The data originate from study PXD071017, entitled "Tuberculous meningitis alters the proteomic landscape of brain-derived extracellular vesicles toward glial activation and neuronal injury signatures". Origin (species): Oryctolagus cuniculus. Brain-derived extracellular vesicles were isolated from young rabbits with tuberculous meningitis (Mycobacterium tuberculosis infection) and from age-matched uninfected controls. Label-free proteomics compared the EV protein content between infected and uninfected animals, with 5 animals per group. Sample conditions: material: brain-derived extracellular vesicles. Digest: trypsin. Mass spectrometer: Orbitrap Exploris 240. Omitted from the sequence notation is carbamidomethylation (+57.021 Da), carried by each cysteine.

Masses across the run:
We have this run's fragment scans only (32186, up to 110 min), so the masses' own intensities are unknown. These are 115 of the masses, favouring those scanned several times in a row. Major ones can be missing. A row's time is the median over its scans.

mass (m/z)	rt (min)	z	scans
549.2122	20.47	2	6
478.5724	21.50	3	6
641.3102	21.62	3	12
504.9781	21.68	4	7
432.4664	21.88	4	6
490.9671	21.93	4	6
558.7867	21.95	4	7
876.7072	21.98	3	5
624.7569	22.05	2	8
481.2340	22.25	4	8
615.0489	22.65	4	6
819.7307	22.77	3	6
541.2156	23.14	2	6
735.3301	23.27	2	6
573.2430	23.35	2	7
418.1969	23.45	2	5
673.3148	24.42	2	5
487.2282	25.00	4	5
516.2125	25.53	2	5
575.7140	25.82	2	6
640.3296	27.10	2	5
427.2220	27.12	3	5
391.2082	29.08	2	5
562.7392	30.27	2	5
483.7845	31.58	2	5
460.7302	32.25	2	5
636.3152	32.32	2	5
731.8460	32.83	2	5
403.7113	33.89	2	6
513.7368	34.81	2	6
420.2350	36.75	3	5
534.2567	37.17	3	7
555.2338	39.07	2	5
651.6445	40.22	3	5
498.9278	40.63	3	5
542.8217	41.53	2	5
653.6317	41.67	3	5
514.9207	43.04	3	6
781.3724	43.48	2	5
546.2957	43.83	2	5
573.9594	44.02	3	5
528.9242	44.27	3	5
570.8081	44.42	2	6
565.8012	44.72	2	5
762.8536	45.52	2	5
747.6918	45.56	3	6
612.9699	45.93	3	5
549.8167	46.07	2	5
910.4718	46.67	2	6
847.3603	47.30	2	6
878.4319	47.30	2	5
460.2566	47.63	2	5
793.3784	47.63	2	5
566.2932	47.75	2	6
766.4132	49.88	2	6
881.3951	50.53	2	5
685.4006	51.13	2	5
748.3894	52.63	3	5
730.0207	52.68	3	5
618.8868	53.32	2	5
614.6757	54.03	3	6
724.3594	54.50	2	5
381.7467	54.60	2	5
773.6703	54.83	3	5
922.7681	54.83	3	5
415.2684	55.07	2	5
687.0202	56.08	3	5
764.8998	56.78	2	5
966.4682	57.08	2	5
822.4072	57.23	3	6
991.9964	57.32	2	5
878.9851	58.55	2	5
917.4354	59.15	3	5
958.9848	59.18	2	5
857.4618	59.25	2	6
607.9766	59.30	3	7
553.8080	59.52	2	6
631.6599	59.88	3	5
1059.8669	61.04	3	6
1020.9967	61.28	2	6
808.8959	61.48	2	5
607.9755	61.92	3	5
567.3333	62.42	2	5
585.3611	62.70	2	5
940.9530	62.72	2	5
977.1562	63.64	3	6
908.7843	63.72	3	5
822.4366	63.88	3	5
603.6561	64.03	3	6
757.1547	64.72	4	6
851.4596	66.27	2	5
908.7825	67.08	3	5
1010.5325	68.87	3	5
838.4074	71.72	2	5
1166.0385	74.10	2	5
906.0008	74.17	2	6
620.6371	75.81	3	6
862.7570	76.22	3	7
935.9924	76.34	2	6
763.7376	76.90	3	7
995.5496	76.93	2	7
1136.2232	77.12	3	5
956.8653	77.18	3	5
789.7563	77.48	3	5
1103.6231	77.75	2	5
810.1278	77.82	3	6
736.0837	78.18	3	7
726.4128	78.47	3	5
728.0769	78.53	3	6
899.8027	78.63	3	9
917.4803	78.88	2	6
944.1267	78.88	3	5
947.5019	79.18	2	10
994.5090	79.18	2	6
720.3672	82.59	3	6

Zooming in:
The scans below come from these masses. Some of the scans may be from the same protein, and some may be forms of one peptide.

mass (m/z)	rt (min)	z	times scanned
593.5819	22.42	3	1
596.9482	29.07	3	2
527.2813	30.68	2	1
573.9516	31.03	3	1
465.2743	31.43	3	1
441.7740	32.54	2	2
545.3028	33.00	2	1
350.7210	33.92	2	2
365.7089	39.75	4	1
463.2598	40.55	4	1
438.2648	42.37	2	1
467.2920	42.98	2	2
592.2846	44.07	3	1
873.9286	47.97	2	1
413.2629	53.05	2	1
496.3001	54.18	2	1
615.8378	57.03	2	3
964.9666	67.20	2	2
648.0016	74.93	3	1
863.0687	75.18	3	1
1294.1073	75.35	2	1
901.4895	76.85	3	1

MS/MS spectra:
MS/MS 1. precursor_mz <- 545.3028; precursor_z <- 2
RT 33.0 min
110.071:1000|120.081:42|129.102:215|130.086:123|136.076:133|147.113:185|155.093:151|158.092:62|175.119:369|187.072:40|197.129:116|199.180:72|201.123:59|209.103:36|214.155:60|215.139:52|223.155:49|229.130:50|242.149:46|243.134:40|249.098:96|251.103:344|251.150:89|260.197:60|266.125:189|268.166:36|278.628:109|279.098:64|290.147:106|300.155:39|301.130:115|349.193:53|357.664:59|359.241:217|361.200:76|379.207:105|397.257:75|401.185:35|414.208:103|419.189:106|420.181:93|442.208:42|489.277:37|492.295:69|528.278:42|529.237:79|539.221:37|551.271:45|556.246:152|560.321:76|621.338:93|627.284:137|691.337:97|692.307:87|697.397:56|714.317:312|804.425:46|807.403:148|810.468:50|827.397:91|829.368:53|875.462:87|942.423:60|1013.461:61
What each peak is: 175.119 [y1]; 489.277 [y4]; 691.337 [y6]; 804.425 [y7]; 875.462 [y8]; 215.139 [b2]; 158.092 [y1-NH3]; 197.129 [b2-H2O]; 268.166 [b3-H2O]
Shortlist: {"LTALSDQVSR": "90%"}
Further peaks fit a co-eluting peptide: HQLLEADISAHEDR, charge 3, m/z 545.27; its peaks: 266.125 [b2]; 290.147 [y2]; 379.207 [b3]; 419.189 [y3]; 492.295 [b4]; 556.246 [y4]; 621.338 [b5]; 627.284 [y5]; 714.317 [y6]; 807.403 [b7]; 827.397 [y7]; 942.423 [y8]; 1013.461 [y9]

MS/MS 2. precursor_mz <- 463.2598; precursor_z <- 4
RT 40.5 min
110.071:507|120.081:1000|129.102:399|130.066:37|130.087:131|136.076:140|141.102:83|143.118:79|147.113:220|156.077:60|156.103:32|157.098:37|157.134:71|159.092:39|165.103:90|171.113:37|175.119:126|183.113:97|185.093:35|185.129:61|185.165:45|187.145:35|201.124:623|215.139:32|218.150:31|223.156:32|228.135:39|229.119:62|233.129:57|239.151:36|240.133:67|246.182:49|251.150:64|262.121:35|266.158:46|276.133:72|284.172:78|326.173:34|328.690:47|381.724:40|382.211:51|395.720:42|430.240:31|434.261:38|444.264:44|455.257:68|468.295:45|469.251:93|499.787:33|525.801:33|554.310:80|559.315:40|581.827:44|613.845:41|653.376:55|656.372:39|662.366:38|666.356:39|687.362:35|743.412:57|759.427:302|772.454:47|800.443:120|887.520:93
What each peak is: 147.113 [y1]; 284.172 [y2]; 468.295 [y4]; 743.412 [y6]; 687.362 [b6]; 800.443 [b7]; 469.251 [b8 2+]; 525.801 [b9 2+]; 554.310 [b10 2+]; 129.102 [y1-H2O]; 130.087 [y1-NH3]; 110.071 [imm(H)]; 120.081 [imm(F)]
Shortlist: {"FSRPAQLHIGFQALHK": "99%"}

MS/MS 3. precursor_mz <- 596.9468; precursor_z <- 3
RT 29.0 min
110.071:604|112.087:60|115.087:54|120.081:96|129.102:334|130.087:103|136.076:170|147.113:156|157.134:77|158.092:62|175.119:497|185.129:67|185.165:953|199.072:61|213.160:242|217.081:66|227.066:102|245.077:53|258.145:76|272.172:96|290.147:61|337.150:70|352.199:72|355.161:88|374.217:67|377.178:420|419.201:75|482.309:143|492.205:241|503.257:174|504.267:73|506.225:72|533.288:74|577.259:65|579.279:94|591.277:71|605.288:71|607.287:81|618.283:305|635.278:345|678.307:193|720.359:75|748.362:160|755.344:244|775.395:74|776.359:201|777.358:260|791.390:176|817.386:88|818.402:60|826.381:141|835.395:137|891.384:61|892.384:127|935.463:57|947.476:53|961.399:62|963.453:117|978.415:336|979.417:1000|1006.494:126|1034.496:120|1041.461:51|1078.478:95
What each peak is: 175.119 [y1]; 374.217 [y3]; 503.257 [y4]; 618.283 [y5]; 755.344 [y6]; 826.381 [y7]; 1041.461 [y9]; 419.201 [b3]; 635.278 [b5]; 748.362 [b6]; 835.395 [b7]; 963.453 [b8]; 1034.496 [b9]; 158.092 [y1-NH3]; 817.386 [b7-H2O]; 607.287 [a5]; 935.463 [a8]; 1006.494 [a9]; 591.277 [precursor-NH3 3+]; 110.071 [imm(H)]; 112.087 [imm(R-NH3)]; 120.081 [imm(F)]
Shortlist: {"RFDSELSQAHDEAQR": "99%"}

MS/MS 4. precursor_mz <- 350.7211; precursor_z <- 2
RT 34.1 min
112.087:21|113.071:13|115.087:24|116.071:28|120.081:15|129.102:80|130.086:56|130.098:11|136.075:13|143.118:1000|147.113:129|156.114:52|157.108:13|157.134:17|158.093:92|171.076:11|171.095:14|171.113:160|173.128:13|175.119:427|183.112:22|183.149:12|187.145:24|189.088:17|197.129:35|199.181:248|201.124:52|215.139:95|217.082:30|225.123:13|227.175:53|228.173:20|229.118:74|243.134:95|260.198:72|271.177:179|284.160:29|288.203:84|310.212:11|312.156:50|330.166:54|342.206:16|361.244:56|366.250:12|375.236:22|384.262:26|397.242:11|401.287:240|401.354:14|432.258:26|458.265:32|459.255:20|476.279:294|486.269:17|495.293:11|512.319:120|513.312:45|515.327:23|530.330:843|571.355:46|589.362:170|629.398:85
What each peak is: none
Shortlist: unknown

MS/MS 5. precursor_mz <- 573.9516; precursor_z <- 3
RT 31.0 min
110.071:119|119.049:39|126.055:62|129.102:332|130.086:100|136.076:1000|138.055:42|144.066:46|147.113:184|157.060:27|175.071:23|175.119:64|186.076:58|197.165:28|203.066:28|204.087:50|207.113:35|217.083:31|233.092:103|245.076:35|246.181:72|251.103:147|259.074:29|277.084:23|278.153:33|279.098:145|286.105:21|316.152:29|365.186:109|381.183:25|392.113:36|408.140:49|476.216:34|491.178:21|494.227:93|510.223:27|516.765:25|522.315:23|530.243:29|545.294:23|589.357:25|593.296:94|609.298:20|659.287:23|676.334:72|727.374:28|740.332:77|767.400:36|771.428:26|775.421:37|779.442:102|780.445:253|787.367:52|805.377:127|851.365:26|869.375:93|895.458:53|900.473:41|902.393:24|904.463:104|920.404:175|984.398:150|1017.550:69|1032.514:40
What each peak is: 175.119 [y1]; 522.315 [y4]; 767.400 [y6]; 895.458 [y7]; 1032.514 [y8]; 516.765 [y8 2+]; 203.066 [b2]; 593.296 [y10-NH3 2+]; 286.105 [b3-H2O]; 175.071 [a2]; 110.071 [imm(H)]
Shortlist: {"SDTAAAAVHQMNPHIR with an M+1 precursor": "80%"}

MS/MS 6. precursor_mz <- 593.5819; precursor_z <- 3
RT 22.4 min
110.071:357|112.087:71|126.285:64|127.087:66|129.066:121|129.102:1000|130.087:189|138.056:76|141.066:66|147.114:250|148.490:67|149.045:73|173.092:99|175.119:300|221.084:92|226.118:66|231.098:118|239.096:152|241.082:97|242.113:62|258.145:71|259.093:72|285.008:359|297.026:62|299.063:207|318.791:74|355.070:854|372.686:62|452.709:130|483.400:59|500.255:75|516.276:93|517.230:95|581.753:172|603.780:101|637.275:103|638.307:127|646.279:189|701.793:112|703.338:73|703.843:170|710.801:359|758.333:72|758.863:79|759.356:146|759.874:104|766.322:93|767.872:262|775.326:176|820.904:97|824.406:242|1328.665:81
What each peak is: 175.119 [y1]; 452.709 [y7 2+]; 517.230 [y8 2+]; 581.753 [y9 2+]; 646.279 [y10 2+]; 710.801 [y11 2+]; 775.326 [y12 2+]; 129.066 [b2]; 500.255 [y4-NH3]; 758.333 [y6-NH3]; 637.275 [y10-H2O 2+]; 701.793 [y11-H2O 2+]; 766.322 [y12-H2O 2+]; 112.087 [imm(R-NH3)]
Shortlist: {"AGTEEEEEEEEEGRR": "99%"}

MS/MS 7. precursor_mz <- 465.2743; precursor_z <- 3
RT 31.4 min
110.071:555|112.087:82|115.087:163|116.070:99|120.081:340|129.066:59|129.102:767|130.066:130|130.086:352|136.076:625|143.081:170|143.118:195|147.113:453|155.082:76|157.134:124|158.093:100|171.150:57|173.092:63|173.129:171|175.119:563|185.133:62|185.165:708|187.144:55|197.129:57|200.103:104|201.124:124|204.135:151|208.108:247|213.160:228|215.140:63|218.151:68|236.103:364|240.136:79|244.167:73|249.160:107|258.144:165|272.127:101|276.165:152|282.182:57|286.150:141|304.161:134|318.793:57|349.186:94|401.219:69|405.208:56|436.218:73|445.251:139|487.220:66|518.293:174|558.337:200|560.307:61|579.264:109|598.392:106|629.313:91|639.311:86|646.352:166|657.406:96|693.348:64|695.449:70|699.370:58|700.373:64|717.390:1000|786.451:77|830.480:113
What each peak is: 147.113 [y1]; 218.151 [y2]; 598.392 [y6]; 695.449 [y7]; 213.160 [b2]; 699.370 [b6]; 129.102 [y1-H2O]; 130.086 [y1-NH3]; 201.124 [y2-NH3]; 185.165 [a2]
Shortlist: {"VLKENDPPIAVAK": "90%"}

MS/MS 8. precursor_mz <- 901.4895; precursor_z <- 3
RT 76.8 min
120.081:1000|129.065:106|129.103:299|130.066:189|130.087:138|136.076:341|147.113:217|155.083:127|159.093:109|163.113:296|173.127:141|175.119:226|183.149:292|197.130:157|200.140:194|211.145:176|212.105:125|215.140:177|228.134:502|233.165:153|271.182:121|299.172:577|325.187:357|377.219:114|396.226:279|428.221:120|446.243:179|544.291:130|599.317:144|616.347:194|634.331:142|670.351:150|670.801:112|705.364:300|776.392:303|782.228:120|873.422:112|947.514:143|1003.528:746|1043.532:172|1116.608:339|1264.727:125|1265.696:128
What each peak is: 147.113 [y1]; 377.219 [y3]; 634.331 [y5]; 705.364 [y6]; 776.392 [y7]; 1003.528 [y10]; 1116.608 [y11]; 228.134 [b2]; 299.172 [b3]; 446.243 [b4]; 616.347 [b6]; 129.103 [y1-H2O]; 130.087 [y1-NH3]; 599.317 [b6-NH3]; 670.351 [b7-NH3]; 200.140 [a2]; 129.065 [int(AG)]; 183.149 [int(PI-CO)]; 211.145 [int(PI)]; 325.187 [int(PIN)]; 396.226 [int(APIN)]; 120.081 [imm(F)]
Shortlist: {"NLAFVAAGDLAPINAFIGGLAAQEVMK with an M+1 precursor": "85%"}

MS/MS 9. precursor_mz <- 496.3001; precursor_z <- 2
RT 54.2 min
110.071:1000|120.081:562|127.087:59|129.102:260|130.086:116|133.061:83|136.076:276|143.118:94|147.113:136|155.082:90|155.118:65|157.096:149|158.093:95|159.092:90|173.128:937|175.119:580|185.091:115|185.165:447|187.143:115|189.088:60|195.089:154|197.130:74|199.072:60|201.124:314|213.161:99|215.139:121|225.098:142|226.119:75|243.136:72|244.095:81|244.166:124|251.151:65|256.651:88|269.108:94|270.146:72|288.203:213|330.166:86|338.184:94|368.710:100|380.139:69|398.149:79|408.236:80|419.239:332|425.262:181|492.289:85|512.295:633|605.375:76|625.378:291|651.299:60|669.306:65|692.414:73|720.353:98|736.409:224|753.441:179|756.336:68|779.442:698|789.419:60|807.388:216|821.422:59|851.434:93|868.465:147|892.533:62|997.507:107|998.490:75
What each peak is: 175.119 [y1]; 492.289 [y4]; 605.375 [y5]; 692.414 [y6]; 779.442 [y7]; 892.533 [y8]; 213.161 [b2]; 158.093 [y1-NH3]; 185.165 [a2]; 120.081 [imm(F)]
Shortlist: {"VISSLFLGR": "98%"}
Further peaks fit a co-eluting peptide: ISIEMHGTLEDQLSHLR, charge 4, m/z 495.50; its peaks: 201.124 [b2]; 288.203 [y2]; 425.262 [y3]; 512.295 [y4]; 625.378 [y5]; 753.441 [y6]; 868.465 [y7]; 997.507 [y8]

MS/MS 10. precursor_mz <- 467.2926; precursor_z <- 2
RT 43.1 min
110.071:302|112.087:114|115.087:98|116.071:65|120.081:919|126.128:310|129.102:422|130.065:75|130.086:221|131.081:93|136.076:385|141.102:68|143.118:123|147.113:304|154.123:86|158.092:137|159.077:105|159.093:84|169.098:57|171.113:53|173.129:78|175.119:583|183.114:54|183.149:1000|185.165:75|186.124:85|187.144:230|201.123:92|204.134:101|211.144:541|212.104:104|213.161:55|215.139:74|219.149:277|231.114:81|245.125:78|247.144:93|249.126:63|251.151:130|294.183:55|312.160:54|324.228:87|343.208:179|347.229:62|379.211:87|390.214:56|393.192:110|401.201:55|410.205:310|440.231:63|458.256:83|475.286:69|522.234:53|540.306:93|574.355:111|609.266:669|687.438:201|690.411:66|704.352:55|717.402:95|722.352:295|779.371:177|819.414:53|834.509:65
What each peak is: 147.113 [y1]; 347.229 [y3]; 475.286 [y4]; 574.355 [y5]; 687.438 [y6]; 834.509 [y7]; 247.144 [b2]; 129.102 [y1-H2O]; 130.086 [y1-NH3]; 458.256 [y4-NH3]; 219.149 [a2]; 120.081 [imm(F)]
Shortlist: {"VFLVQTVK": "99%"}

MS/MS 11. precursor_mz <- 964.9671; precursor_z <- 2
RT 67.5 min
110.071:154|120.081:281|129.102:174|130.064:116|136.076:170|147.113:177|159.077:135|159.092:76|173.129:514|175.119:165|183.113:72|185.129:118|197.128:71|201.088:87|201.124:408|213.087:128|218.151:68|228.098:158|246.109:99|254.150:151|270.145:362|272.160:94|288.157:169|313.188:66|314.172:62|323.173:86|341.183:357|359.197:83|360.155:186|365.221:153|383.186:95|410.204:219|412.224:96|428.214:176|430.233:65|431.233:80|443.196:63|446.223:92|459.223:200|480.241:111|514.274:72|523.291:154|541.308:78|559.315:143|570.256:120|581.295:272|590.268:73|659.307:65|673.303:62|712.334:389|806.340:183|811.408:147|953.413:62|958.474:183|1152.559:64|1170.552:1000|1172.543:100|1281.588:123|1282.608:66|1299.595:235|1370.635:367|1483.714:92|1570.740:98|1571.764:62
What each peak is: 147.113 [y1]; 218.151 [y2]; 365.221 [y3]; 480.241 [y4]; 581.295 [y5]; 712.334 [y6]; 811.408 [y7]; 958.474 [y8]; 1170.552 [y10]; 1299.595 [y11]; 1370.635 [y12]; 1483.714 [y13]; 1570.740 [y14]; 201.124 [b2]; 288.157 [b3]; 359.197 [b4]; 446.223 [b5]; 559.315 [b6]; 129.102 [y1-H2O]; 1281.588 [y11-H2O]; 183.113 [b2-H2O]; 270.145 [b3-H2O]; 341.183 [b4-H2O]; 428.214 [b5-H2O]; 173.129 [a2]; 159.077 [int(SA)]; 185.129 [int(LA)]; 201.088 [int(AE)]; 213.087 [int(PD)]; 228.098 [int(SAS-H2O)]; 246.109 [int(SAS)]; 254.150 [int(LSA-H2O)]; 272.160 [int(LSA)]; 314.172 [int(LAE)]; 360.155 [int(PDF)]; 459.223 [int(PDFV)]; 590.268 [int(PDFVM)]; 120.081 [imm(F)]
Shortlist: {"SLSASLAEPDFVMTDFAK": "99%"}

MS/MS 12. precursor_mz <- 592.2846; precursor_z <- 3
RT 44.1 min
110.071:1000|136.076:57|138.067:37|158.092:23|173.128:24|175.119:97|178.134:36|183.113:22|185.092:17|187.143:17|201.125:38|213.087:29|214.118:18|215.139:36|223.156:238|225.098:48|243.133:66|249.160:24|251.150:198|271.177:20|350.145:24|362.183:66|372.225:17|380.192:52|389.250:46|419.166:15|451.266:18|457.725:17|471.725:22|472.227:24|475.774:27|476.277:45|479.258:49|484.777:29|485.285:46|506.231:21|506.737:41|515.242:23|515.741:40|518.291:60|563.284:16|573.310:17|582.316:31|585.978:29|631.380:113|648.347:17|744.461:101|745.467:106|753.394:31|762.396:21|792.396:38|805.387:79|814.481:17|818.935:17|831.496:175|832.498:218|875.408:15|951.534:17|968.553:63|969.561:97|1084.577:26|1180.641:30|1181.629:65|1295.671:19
What each peak is: none
Shortlist: unidentified
A peptide near this m/z would explain some peaks: HLEVNPDHSIIETLR, charge 3, m/z 591.65; its peaks: 175.119 [y1]; 251.150 [b2]; 380.192 [b3]; 389.250 [y3]; 479.258 [b4]; 518.291 [y4]; 631.380 [y5]; 744.461 [y6]; 805.387 [b7]; 831.496 [y7]; 968.553 [y8]

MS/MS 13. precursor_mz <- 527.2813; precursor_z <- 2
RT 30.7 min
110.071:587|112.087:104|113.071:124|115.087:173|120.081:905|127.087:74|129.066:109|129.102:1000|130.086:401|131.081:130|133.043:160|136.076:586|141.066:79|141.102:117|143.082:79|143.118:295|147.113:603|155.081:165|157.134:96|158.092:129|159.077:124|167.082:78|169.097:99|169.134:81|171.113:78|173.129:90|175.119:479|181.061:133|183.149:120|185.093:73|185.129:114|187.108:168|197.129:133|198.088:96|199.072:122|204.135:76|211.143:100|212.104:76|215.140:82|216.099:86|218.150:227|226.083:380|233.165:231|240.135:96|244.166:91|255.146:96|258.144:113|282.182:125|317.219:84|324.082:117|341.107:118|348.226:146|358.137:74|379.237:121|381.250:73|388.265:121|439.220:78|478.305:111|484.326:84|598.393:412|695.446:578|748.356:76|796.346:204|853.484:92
Compared with scan 7, this peptide measures about 340.25 Da lighter. Shared peaks include scan 7's y1, y2, y6 and y7.
What each peak is: 147.113 [y1]; 218.150 [y2]; 317.219 [y3]; 598.393 [y6]; 695.446 [y7]; 348.226 [y7 2+]; 129.102 [y1-H2O]; 130.086 [y1-NH3]; 226.083 [b2-H2O]; 341.107 [b3-H2O]; 216.099 [a2]; 282.182 [int(PIA)]; 379.237 [int(PPIA)]; 381.250 [int(PIAV)]; 478.305 [int(PPIAV)]
Shortlist: {"ENDPPIAVAK": "99%"}

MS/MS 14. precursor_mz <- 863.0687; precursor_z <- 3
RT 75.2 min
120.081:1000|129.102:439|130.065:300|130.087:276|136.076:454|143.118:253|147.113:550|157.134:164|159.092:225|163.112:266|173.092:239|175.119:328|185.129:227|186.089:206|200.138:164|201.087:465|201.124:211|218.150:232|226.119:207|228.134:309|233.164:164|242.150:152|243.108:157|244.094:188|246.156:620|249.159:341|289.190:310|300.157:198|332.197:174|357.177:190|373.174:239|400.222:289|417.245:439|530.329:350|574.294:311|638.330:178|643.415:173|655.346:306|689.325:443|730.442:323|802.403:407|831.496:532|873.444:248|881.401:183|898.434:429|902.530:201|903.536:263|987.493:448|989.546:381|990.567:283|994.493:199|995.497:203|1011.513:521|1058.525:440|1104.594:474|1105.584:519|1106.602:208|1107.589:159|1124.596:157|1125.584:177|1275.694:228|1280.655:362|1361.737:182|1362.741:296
What each peak is: 175.119 [y1]; 246.156 [y2]; 574.294 [y5]; 689.325 [y6]; 802.403 [y7]; 873.444 [y8]; 987.493 [y9]; 1058.525 [y10]; 249.159 [a2]; 228.134 [int(GVA)]; 120.081 [imm(F)]; 136.076 [imm(Y)]
Shortlist: {"IYDDDFFQTLDGVANALDNVDAR": "90%"}
Further peaks fit a co-eluting peptide: AEVQNLGGELIVSGLDSATSLIQAAK, charge 3, m/z 862.13; its peaks: 147.113 [y1]; 201.087 [b2]; 218.150 [y2]; 289.190 [y3]; 300.157 [b3]; 417.245 [y4]; 530.329 [y5]; 643.415 [y6]; 655.346 [b6]; 730.442 [y7]; 831.496 [y8]; 898.434 [b9]; 902.530 [y9]; 1011.513 [b10]; 1104.594 [y11]; 1124.596 [b11]; 1361.737 [y14]

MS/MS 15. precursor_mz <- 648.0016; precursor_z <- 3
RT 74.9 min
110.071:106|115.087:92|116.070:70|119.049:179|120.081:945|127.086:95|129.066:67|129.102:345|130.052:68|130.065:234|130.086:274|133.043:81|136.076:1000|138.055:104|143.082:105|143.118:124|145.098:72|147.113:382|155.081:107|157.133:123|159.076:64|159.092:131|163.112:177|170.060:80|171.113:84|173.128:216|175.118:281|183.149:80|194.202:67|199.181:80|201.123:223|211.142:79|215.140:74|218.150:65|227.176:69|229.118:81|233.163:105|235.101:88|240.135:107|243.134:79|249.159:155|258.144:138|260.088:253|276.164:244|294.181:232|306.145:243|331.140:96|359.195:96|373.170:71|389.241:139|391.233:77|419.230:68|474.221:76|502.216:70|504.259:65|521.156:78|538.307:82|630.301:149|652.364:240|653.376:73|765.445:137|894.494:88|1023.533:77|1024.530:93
What each peak is: 147.113 [y1]; 294.181 [y2]; 652.364 [y6]; 765.445 [y7]; 894.494 [y8]; 1023.533 [y9]; 143.082 [b2]; 306.145 [b3]; 419.230 [b4]; 129.102 [y1-H2O]; 130.086 [y1-NH3]; 115.087 [a2]; 391.233 [a4]; 359.195 [int(LSSA)]; 120.081 [imm(F)]; 133.043 [imm(C(cam))]; 136.076 [imm(Y)]; 1024.530 [y9 isotope]
Shortlist: {"AAYLLGCGLEELSSAIFK": "99%"}

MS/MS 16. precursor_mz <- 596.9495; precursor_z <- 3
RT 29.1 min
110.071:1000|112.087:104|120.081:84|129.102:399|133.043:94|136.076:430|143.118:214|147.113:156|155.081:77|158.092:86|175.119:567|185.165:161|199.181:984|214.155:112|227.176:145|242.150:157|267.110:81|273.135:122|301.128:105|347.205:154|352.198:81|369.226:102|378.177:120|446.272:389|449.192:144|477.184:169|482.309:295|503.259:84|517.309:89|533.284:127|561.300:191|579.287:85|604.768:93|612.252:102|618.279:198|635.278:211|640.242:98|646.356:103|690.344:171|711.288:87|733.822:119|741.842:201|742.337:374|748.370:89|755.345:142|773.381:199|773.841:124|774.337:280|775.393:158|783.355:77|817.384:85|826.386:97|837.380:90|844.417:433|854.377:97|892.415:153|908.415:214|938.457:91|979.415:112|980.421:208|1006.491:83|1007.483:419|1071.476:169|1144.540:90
Same precursor as scan 3 and at about the same time. The peaks in common include that scan's b5, b6, y1, y4, y5, y6 and y7.
What each peak is: 175.119 [y1]; 503.259 [y4]; 618.279 [y5]; 755.345 [y6]; 378.177 [y6 2+]; 826.386 [y7]; 635.278 [b5]; 748.370 [b6]; 158.092 [y1-NH3]; 301.128 [y5-NH3 2+]; 817.384 [b7-H2O]; 110.071 [imm(H)]; 112.087 [imm(R-NH3)]; 120.081 [imm(F)]
Shortlist: {"RFDSELSQAHDEAQR": "99%"}

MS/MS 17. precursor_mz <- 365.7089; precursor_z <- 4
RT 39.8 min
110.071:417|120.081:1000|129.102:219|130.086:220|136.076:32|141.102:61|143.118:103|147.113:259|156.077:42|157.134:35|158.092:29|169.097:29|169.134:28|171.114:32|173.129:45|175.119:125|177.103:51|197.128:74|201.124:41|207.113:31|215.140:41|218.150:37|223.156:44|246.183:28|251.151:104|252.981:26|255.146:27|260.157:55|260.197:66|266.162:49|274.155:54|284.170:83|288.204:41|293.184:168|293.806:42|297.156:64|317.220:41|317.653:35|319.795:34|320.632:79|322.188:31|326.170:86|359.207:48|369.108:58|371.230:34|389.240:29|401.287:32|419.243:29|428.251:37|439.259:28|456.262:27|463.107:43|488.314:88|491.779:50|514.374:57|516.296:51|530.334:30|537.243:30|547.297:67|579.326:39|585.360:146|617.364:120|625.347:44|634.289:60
Relative to scan 2, this peptide measures about 390.20 Da lighter. Shared peaks include that scan's y1 and y2. Shifted by that mass, divided by the ion's charge: scan 2's b6 to 297.156 (b3 here), b8 2+ to 274.155 (b5 2+ here), b10 2+ to 359.207 (b7 2+ here).
What each peak is: 147.113 [y1]; 284.170 [y2]; 169.097 [b2]; 297.156 [b3]; 547.297 [b5]; 274.155 [b5 2+]; 359.207 [b7 2+]; 129.102 [y1-H2O]; 130.086 [y1-NH3]; 266.162 [y2-H2O]; 579.326 [y5-NH3]; 141.102 [a2]; 143.118 [int(IG-CO)]; 171.114 [int(IG)]; 223.156 [int(LH-CO)]; 251.151 [int(LH)]; 322.188 [int(ALH)]; 110.071 [imm(H)]; 120.081 [imm(F)]
Shortlist: {"PAQLHIGFQALHK": "99%"}

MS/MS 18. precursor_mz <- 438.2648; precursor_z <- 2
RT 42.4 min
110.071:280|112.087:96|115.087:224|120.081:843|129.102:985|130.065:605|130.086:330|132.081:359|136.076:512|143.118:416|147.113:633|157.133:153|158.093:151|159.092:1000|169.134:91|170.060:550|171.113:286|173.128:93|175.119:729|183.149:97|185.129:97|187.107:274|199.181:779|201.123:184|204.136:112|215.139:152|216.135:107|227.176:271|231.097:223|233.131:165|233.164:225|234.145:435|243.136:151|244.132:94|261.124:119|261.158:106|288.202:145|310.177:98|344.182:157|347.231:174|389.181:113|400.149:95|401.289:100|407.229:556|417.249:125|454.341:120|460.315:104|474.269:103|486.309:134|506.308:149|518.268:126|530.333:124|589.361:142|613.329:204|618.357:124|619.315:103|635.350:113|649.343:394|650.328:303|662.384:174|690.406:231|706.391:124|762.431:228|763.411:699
What each peak is: 147.113 [y1]; 310.177 [y2]; 407.229 [y3]; 762.431 [y6]; 227.176 [b2]; 129.102 [y1-H2O]; 130.086 [y1-NH3]; 518.268 [y4-H2O]; 199.181 [a2]; 136.076 [imm(Y)]
Shortlist: {"LLLEPYK": "95%"}
Further peaks fit a co-eluting peptide: IGAEFLAR, charge 2, m/z 438.75; its peaks: 171.113 [b2]; 175.119 [y1]; 506.308 [y4]; 635.350 [y5]; 706.391 [y6]; 763.411 [y7]

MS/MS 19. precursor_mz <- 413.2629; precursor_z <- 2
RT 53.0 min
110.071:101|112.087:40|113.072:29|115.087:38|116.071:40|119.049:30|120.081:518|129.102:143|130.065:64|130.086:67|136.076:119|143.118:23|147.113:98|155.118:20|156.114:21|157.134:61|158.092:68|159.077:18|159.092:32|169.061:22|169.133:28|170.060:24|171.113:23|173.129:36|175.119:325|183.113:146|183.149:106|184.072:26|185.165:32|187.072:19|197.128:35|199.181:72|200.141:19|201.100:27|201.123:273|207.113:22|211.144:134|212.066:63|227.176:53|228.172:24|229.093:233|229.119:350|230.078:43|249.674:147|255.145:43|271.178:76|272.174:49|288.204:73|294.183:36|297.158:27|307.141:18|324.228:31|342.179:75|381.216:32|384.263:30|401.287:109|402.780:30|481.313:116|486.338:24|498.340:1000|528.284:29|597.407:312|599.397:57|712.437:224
What each peak is: 175.119 [y1]; 288.204 [y2]; 401.287 [y3]; 498.340 [y4]; 249.674 [y4 2+]; 597.407 [y5]; 712.437 [y6]; 229.119 [b2]; 158.092 [y1-NH3]; 271.178 [y2-NH3]; 384.263 [y3-NH3]; 481.313 [y4-NH3]; 201.123 [a2]; 169.133 [int(VP-CO)]; 183.149 [int(PL-CO)]; 197.128 [int(VP)]; 199.181 [int(LL-CO)]; 211.144 [int(PL)]; 227.176 [int(LL)]; 324.228 [int(PLL)]; 112.087 [imm(R-NH3)]
Shortlist: {"LDVPLLR": "99%"}

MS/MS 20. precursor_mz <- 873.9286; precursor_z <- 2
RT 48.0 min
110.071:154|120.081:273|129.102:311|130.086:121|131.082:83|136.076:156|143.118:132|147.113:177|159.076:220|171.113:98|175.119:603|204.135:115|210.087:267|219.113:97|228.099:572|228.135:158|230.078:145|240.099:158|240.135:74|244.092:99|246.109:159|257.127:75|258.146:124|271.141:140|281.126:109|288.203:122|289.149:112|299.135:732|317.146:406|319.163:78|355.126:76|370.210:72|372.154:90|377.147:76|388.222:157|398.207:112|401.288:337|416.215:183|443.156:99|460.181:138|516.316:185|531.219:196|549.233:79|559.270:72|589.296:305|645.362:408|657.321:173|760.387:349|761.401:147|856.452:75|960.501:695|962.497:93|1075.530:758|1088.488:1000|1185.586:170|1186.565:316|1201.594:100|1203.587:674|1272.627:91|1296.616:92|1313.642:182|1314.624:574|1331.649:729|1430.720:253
What each peak is: 175.119 [y1]; 288.203 [y2]; 401.288 [y3]; 516.316 [y4]; 645.362 [y5]; 760.387 [y6]; 960.501 [y8]; 1075.530 [y9]; 1203.587 [y10]; 1331.649 [y11]; 1430.720 [y12]; 159.076 [b2]; 246.109 [b3]; 317.146 [b4]; 416.215 [b5]; 856.452 [y7-NH3]; 1185.586 [y10-H2O]; 1186.565 [y10-NH3]; 1313.642 [y11-H2O]; 1314.624 [y11-NH3]; 657.321 [y11-H2O 2+]; 228.099 [b3-H2O]; 299.135 [b4-H2O]; 398.207 [b5-H2O]; 131.082 [a2]; 289.149 [a4]; 388.222 [a5]; 143.118 [int(AV-CO)]; 171.113 [int(AV)]; 228.135 [int(VQ)]; 240.135 [int(SAV-H2O)]; 244.092 [int(QD)]; 257.127 [int(QQ)]; 258.146 [int(SAV)]; 372.154 [int(QQD)]
Shortlist: {"ASSAVQQDSLDEDLIR": "99%"}

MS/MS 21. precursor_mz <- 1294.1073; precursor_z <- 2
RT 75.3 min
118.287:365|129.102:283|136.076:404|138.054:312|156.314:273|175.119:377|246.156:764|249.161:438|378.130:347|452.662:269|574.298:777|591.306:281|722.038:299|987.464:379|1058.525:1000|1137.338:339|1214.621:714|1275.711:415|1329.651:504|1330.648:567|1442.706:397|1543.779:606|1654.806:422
The same neutral mass as scan 14, at another charge and at about the same time. Recurring here: scan 14's y1, y2, y5 and y10.
What each peak is: 175.119 [y1]; 246.156 [y2]; 574.298 [y5]; 1058.525 [y10]; 1214.621 [y12]; 1329.651 [y13]; 1442.706 [y14]; 1543.779 [y15]; 1654.806 [y16-NH3]; 249.161 [a2]; 378.130 [int(DDF)]; 136.076 [imm(Y)]; 1330.648 [y13 isotope]
Shortlist: {"IYDDDFFQTLDGVANALDNVDAR": "90%"}

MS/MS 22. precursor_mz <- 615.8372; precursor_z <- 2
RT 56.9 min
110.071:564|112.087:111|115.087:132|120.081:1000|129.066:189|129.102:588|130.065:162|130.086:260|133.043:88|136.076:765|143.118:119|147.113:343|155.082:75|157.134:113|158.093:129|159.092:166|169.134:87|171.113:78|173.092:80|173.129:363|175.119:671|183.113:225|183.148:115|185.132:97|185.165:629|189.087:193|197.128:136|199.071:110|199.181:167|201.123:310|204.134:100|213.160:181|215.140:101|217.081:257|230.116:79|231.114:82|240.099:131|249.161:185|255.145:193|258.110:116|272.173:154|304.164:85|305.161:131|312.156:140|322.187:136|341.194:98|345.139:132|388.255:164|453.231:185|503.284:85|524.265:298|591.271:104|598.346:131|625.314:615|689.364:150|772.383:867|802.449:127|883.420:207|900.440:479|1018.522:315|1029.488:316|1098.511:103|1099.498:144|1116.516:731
What each peak is: 147.113 [y1]; 388.255 [y4]; 503.284 [y5]; 689.364 [y6]; 802.449 [y7]; 1018.522 [y9]; 213.160 [b2]; 129.102 [y1-H2O]; 130.086 [y1-NH3]; 185.165 [a2]; 159.092 [imm(W)]
Shortlist: {"LVSELWDAGIK": "99%"}

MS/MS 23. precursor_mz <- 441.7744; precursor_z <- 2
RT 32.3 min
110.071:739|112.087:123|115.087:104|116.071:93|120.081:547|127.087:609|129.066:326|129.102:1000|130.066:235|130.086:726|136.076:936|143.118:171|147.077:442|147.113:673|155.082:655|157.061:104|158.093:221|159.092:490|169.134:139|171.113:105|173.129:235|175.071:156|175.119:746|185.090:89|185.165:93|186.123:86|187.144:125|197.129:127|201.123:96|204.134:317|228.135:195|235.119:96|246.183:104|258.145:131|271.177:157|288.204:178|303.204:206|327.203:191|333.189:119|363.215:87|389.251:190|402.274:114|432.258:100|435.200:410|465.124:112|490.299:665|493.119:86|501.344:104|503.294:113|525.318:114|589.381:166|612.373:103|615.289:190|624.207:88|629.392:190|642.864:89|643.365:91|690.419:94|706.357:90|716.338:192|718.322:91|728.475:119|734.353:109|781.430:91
What each peak is: 147.113 [y1]; 204.134 [y2]; 303.204 [y3]; 402.274 [y4]; 501.344 [y5]; 629.392 [y6]; 728.475 [y7]; 155.082 [b2]; 129.102 [y1-H2O]; 130.086 [y1-NH3]; 186.123 [y2-H2O]; 612.373 [y6-NH3]; 127.087 [a2]; 327.203 [int(VQV)]
Shortlist: {"GPVQVVVGK": "99%"}

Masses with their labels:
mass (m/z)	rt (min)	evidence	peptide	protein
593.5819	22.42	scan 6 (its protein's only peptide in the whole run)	AGTEEEEEEEEEGRR	PSMG1 (rests on one peptide)
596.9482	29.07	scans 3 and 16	RFDSELSQAHDEAQR	MYO18A
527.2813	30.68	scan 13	ENDPPIAVAK	PDIA4
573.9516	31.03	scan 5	SDTAAAAVHQMNPHIR with an M+1 precursor (uncertain)	UBA1, if the peptide is right
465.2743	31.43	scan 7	VLKENDPPIAVAK	PDIA4
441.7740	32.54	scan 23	GPVQVVVGK	PDIA4
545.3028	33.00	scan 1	LTALSDQVSR	MYO18A
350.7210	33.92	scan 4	not assigned	-
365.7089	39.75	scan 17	PAQLHIGFQALHK	UBA1
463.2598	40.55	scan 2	FSRPAQLHIGFQALHK	UBA1
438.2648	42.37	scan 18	LLLEPYK	ArsA/GET3 Anion-transporting ATPase-like domain-containing protein (A0A5F9D3H1)
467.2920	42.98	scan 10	VFLVQTVK	LXN
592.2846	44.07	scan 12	not assigned	-
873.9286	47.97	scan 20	ASSAVQQDSLDEDLIR	UBA1
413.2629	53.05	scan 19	LDVPLLR	MYO18A
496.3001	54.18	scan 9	VISSLFLGR	MYO18A
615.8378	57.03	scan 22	LVSELWDAGIK	HARS1
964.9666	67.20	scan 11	SLSASLAEPDFVMTDFAK	UBA1
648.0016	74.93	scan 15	AAYLLGCGLEELSSAIFK	MYO18A
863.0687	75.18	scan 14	IYDDDFFQTLDGVANALDNVDAR	UBA1
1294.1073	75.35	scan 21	IYDDDFFQTLDGVANALDNVDAR	UBA1
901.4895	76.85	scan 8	NLAFVAAGDLAPINAFIGGLAAQEVMK with an M+1 precursor	UBA1

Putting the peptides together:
- Scans 1, 3, 9, 15, 16 and 19: 5 peptides of Myosin XVIIIA (MYO18A, A0A5F9D4G0). These scans cover residues 697-714, 968-976, 1086-1092, 1461-1475 and 1635-1644 of its 2435 residues.
- Scans 2, 8, 11, 14, 17, 20 and 21: 6 peptides of Ubiquitin-like modifier-activating enzyme 1 (UBA1, Q29504). These scans cover residues 305-338, 369-411 and 559-581 of its 1058 residues. Scan 5 may belong here too.
- Scans 7, 13 and 23: 3 peptides of Protein disulfide-isomerase (PDIA4, G1SFV1). These scans cover residues 107-119 and 526-534 of its 646 residues.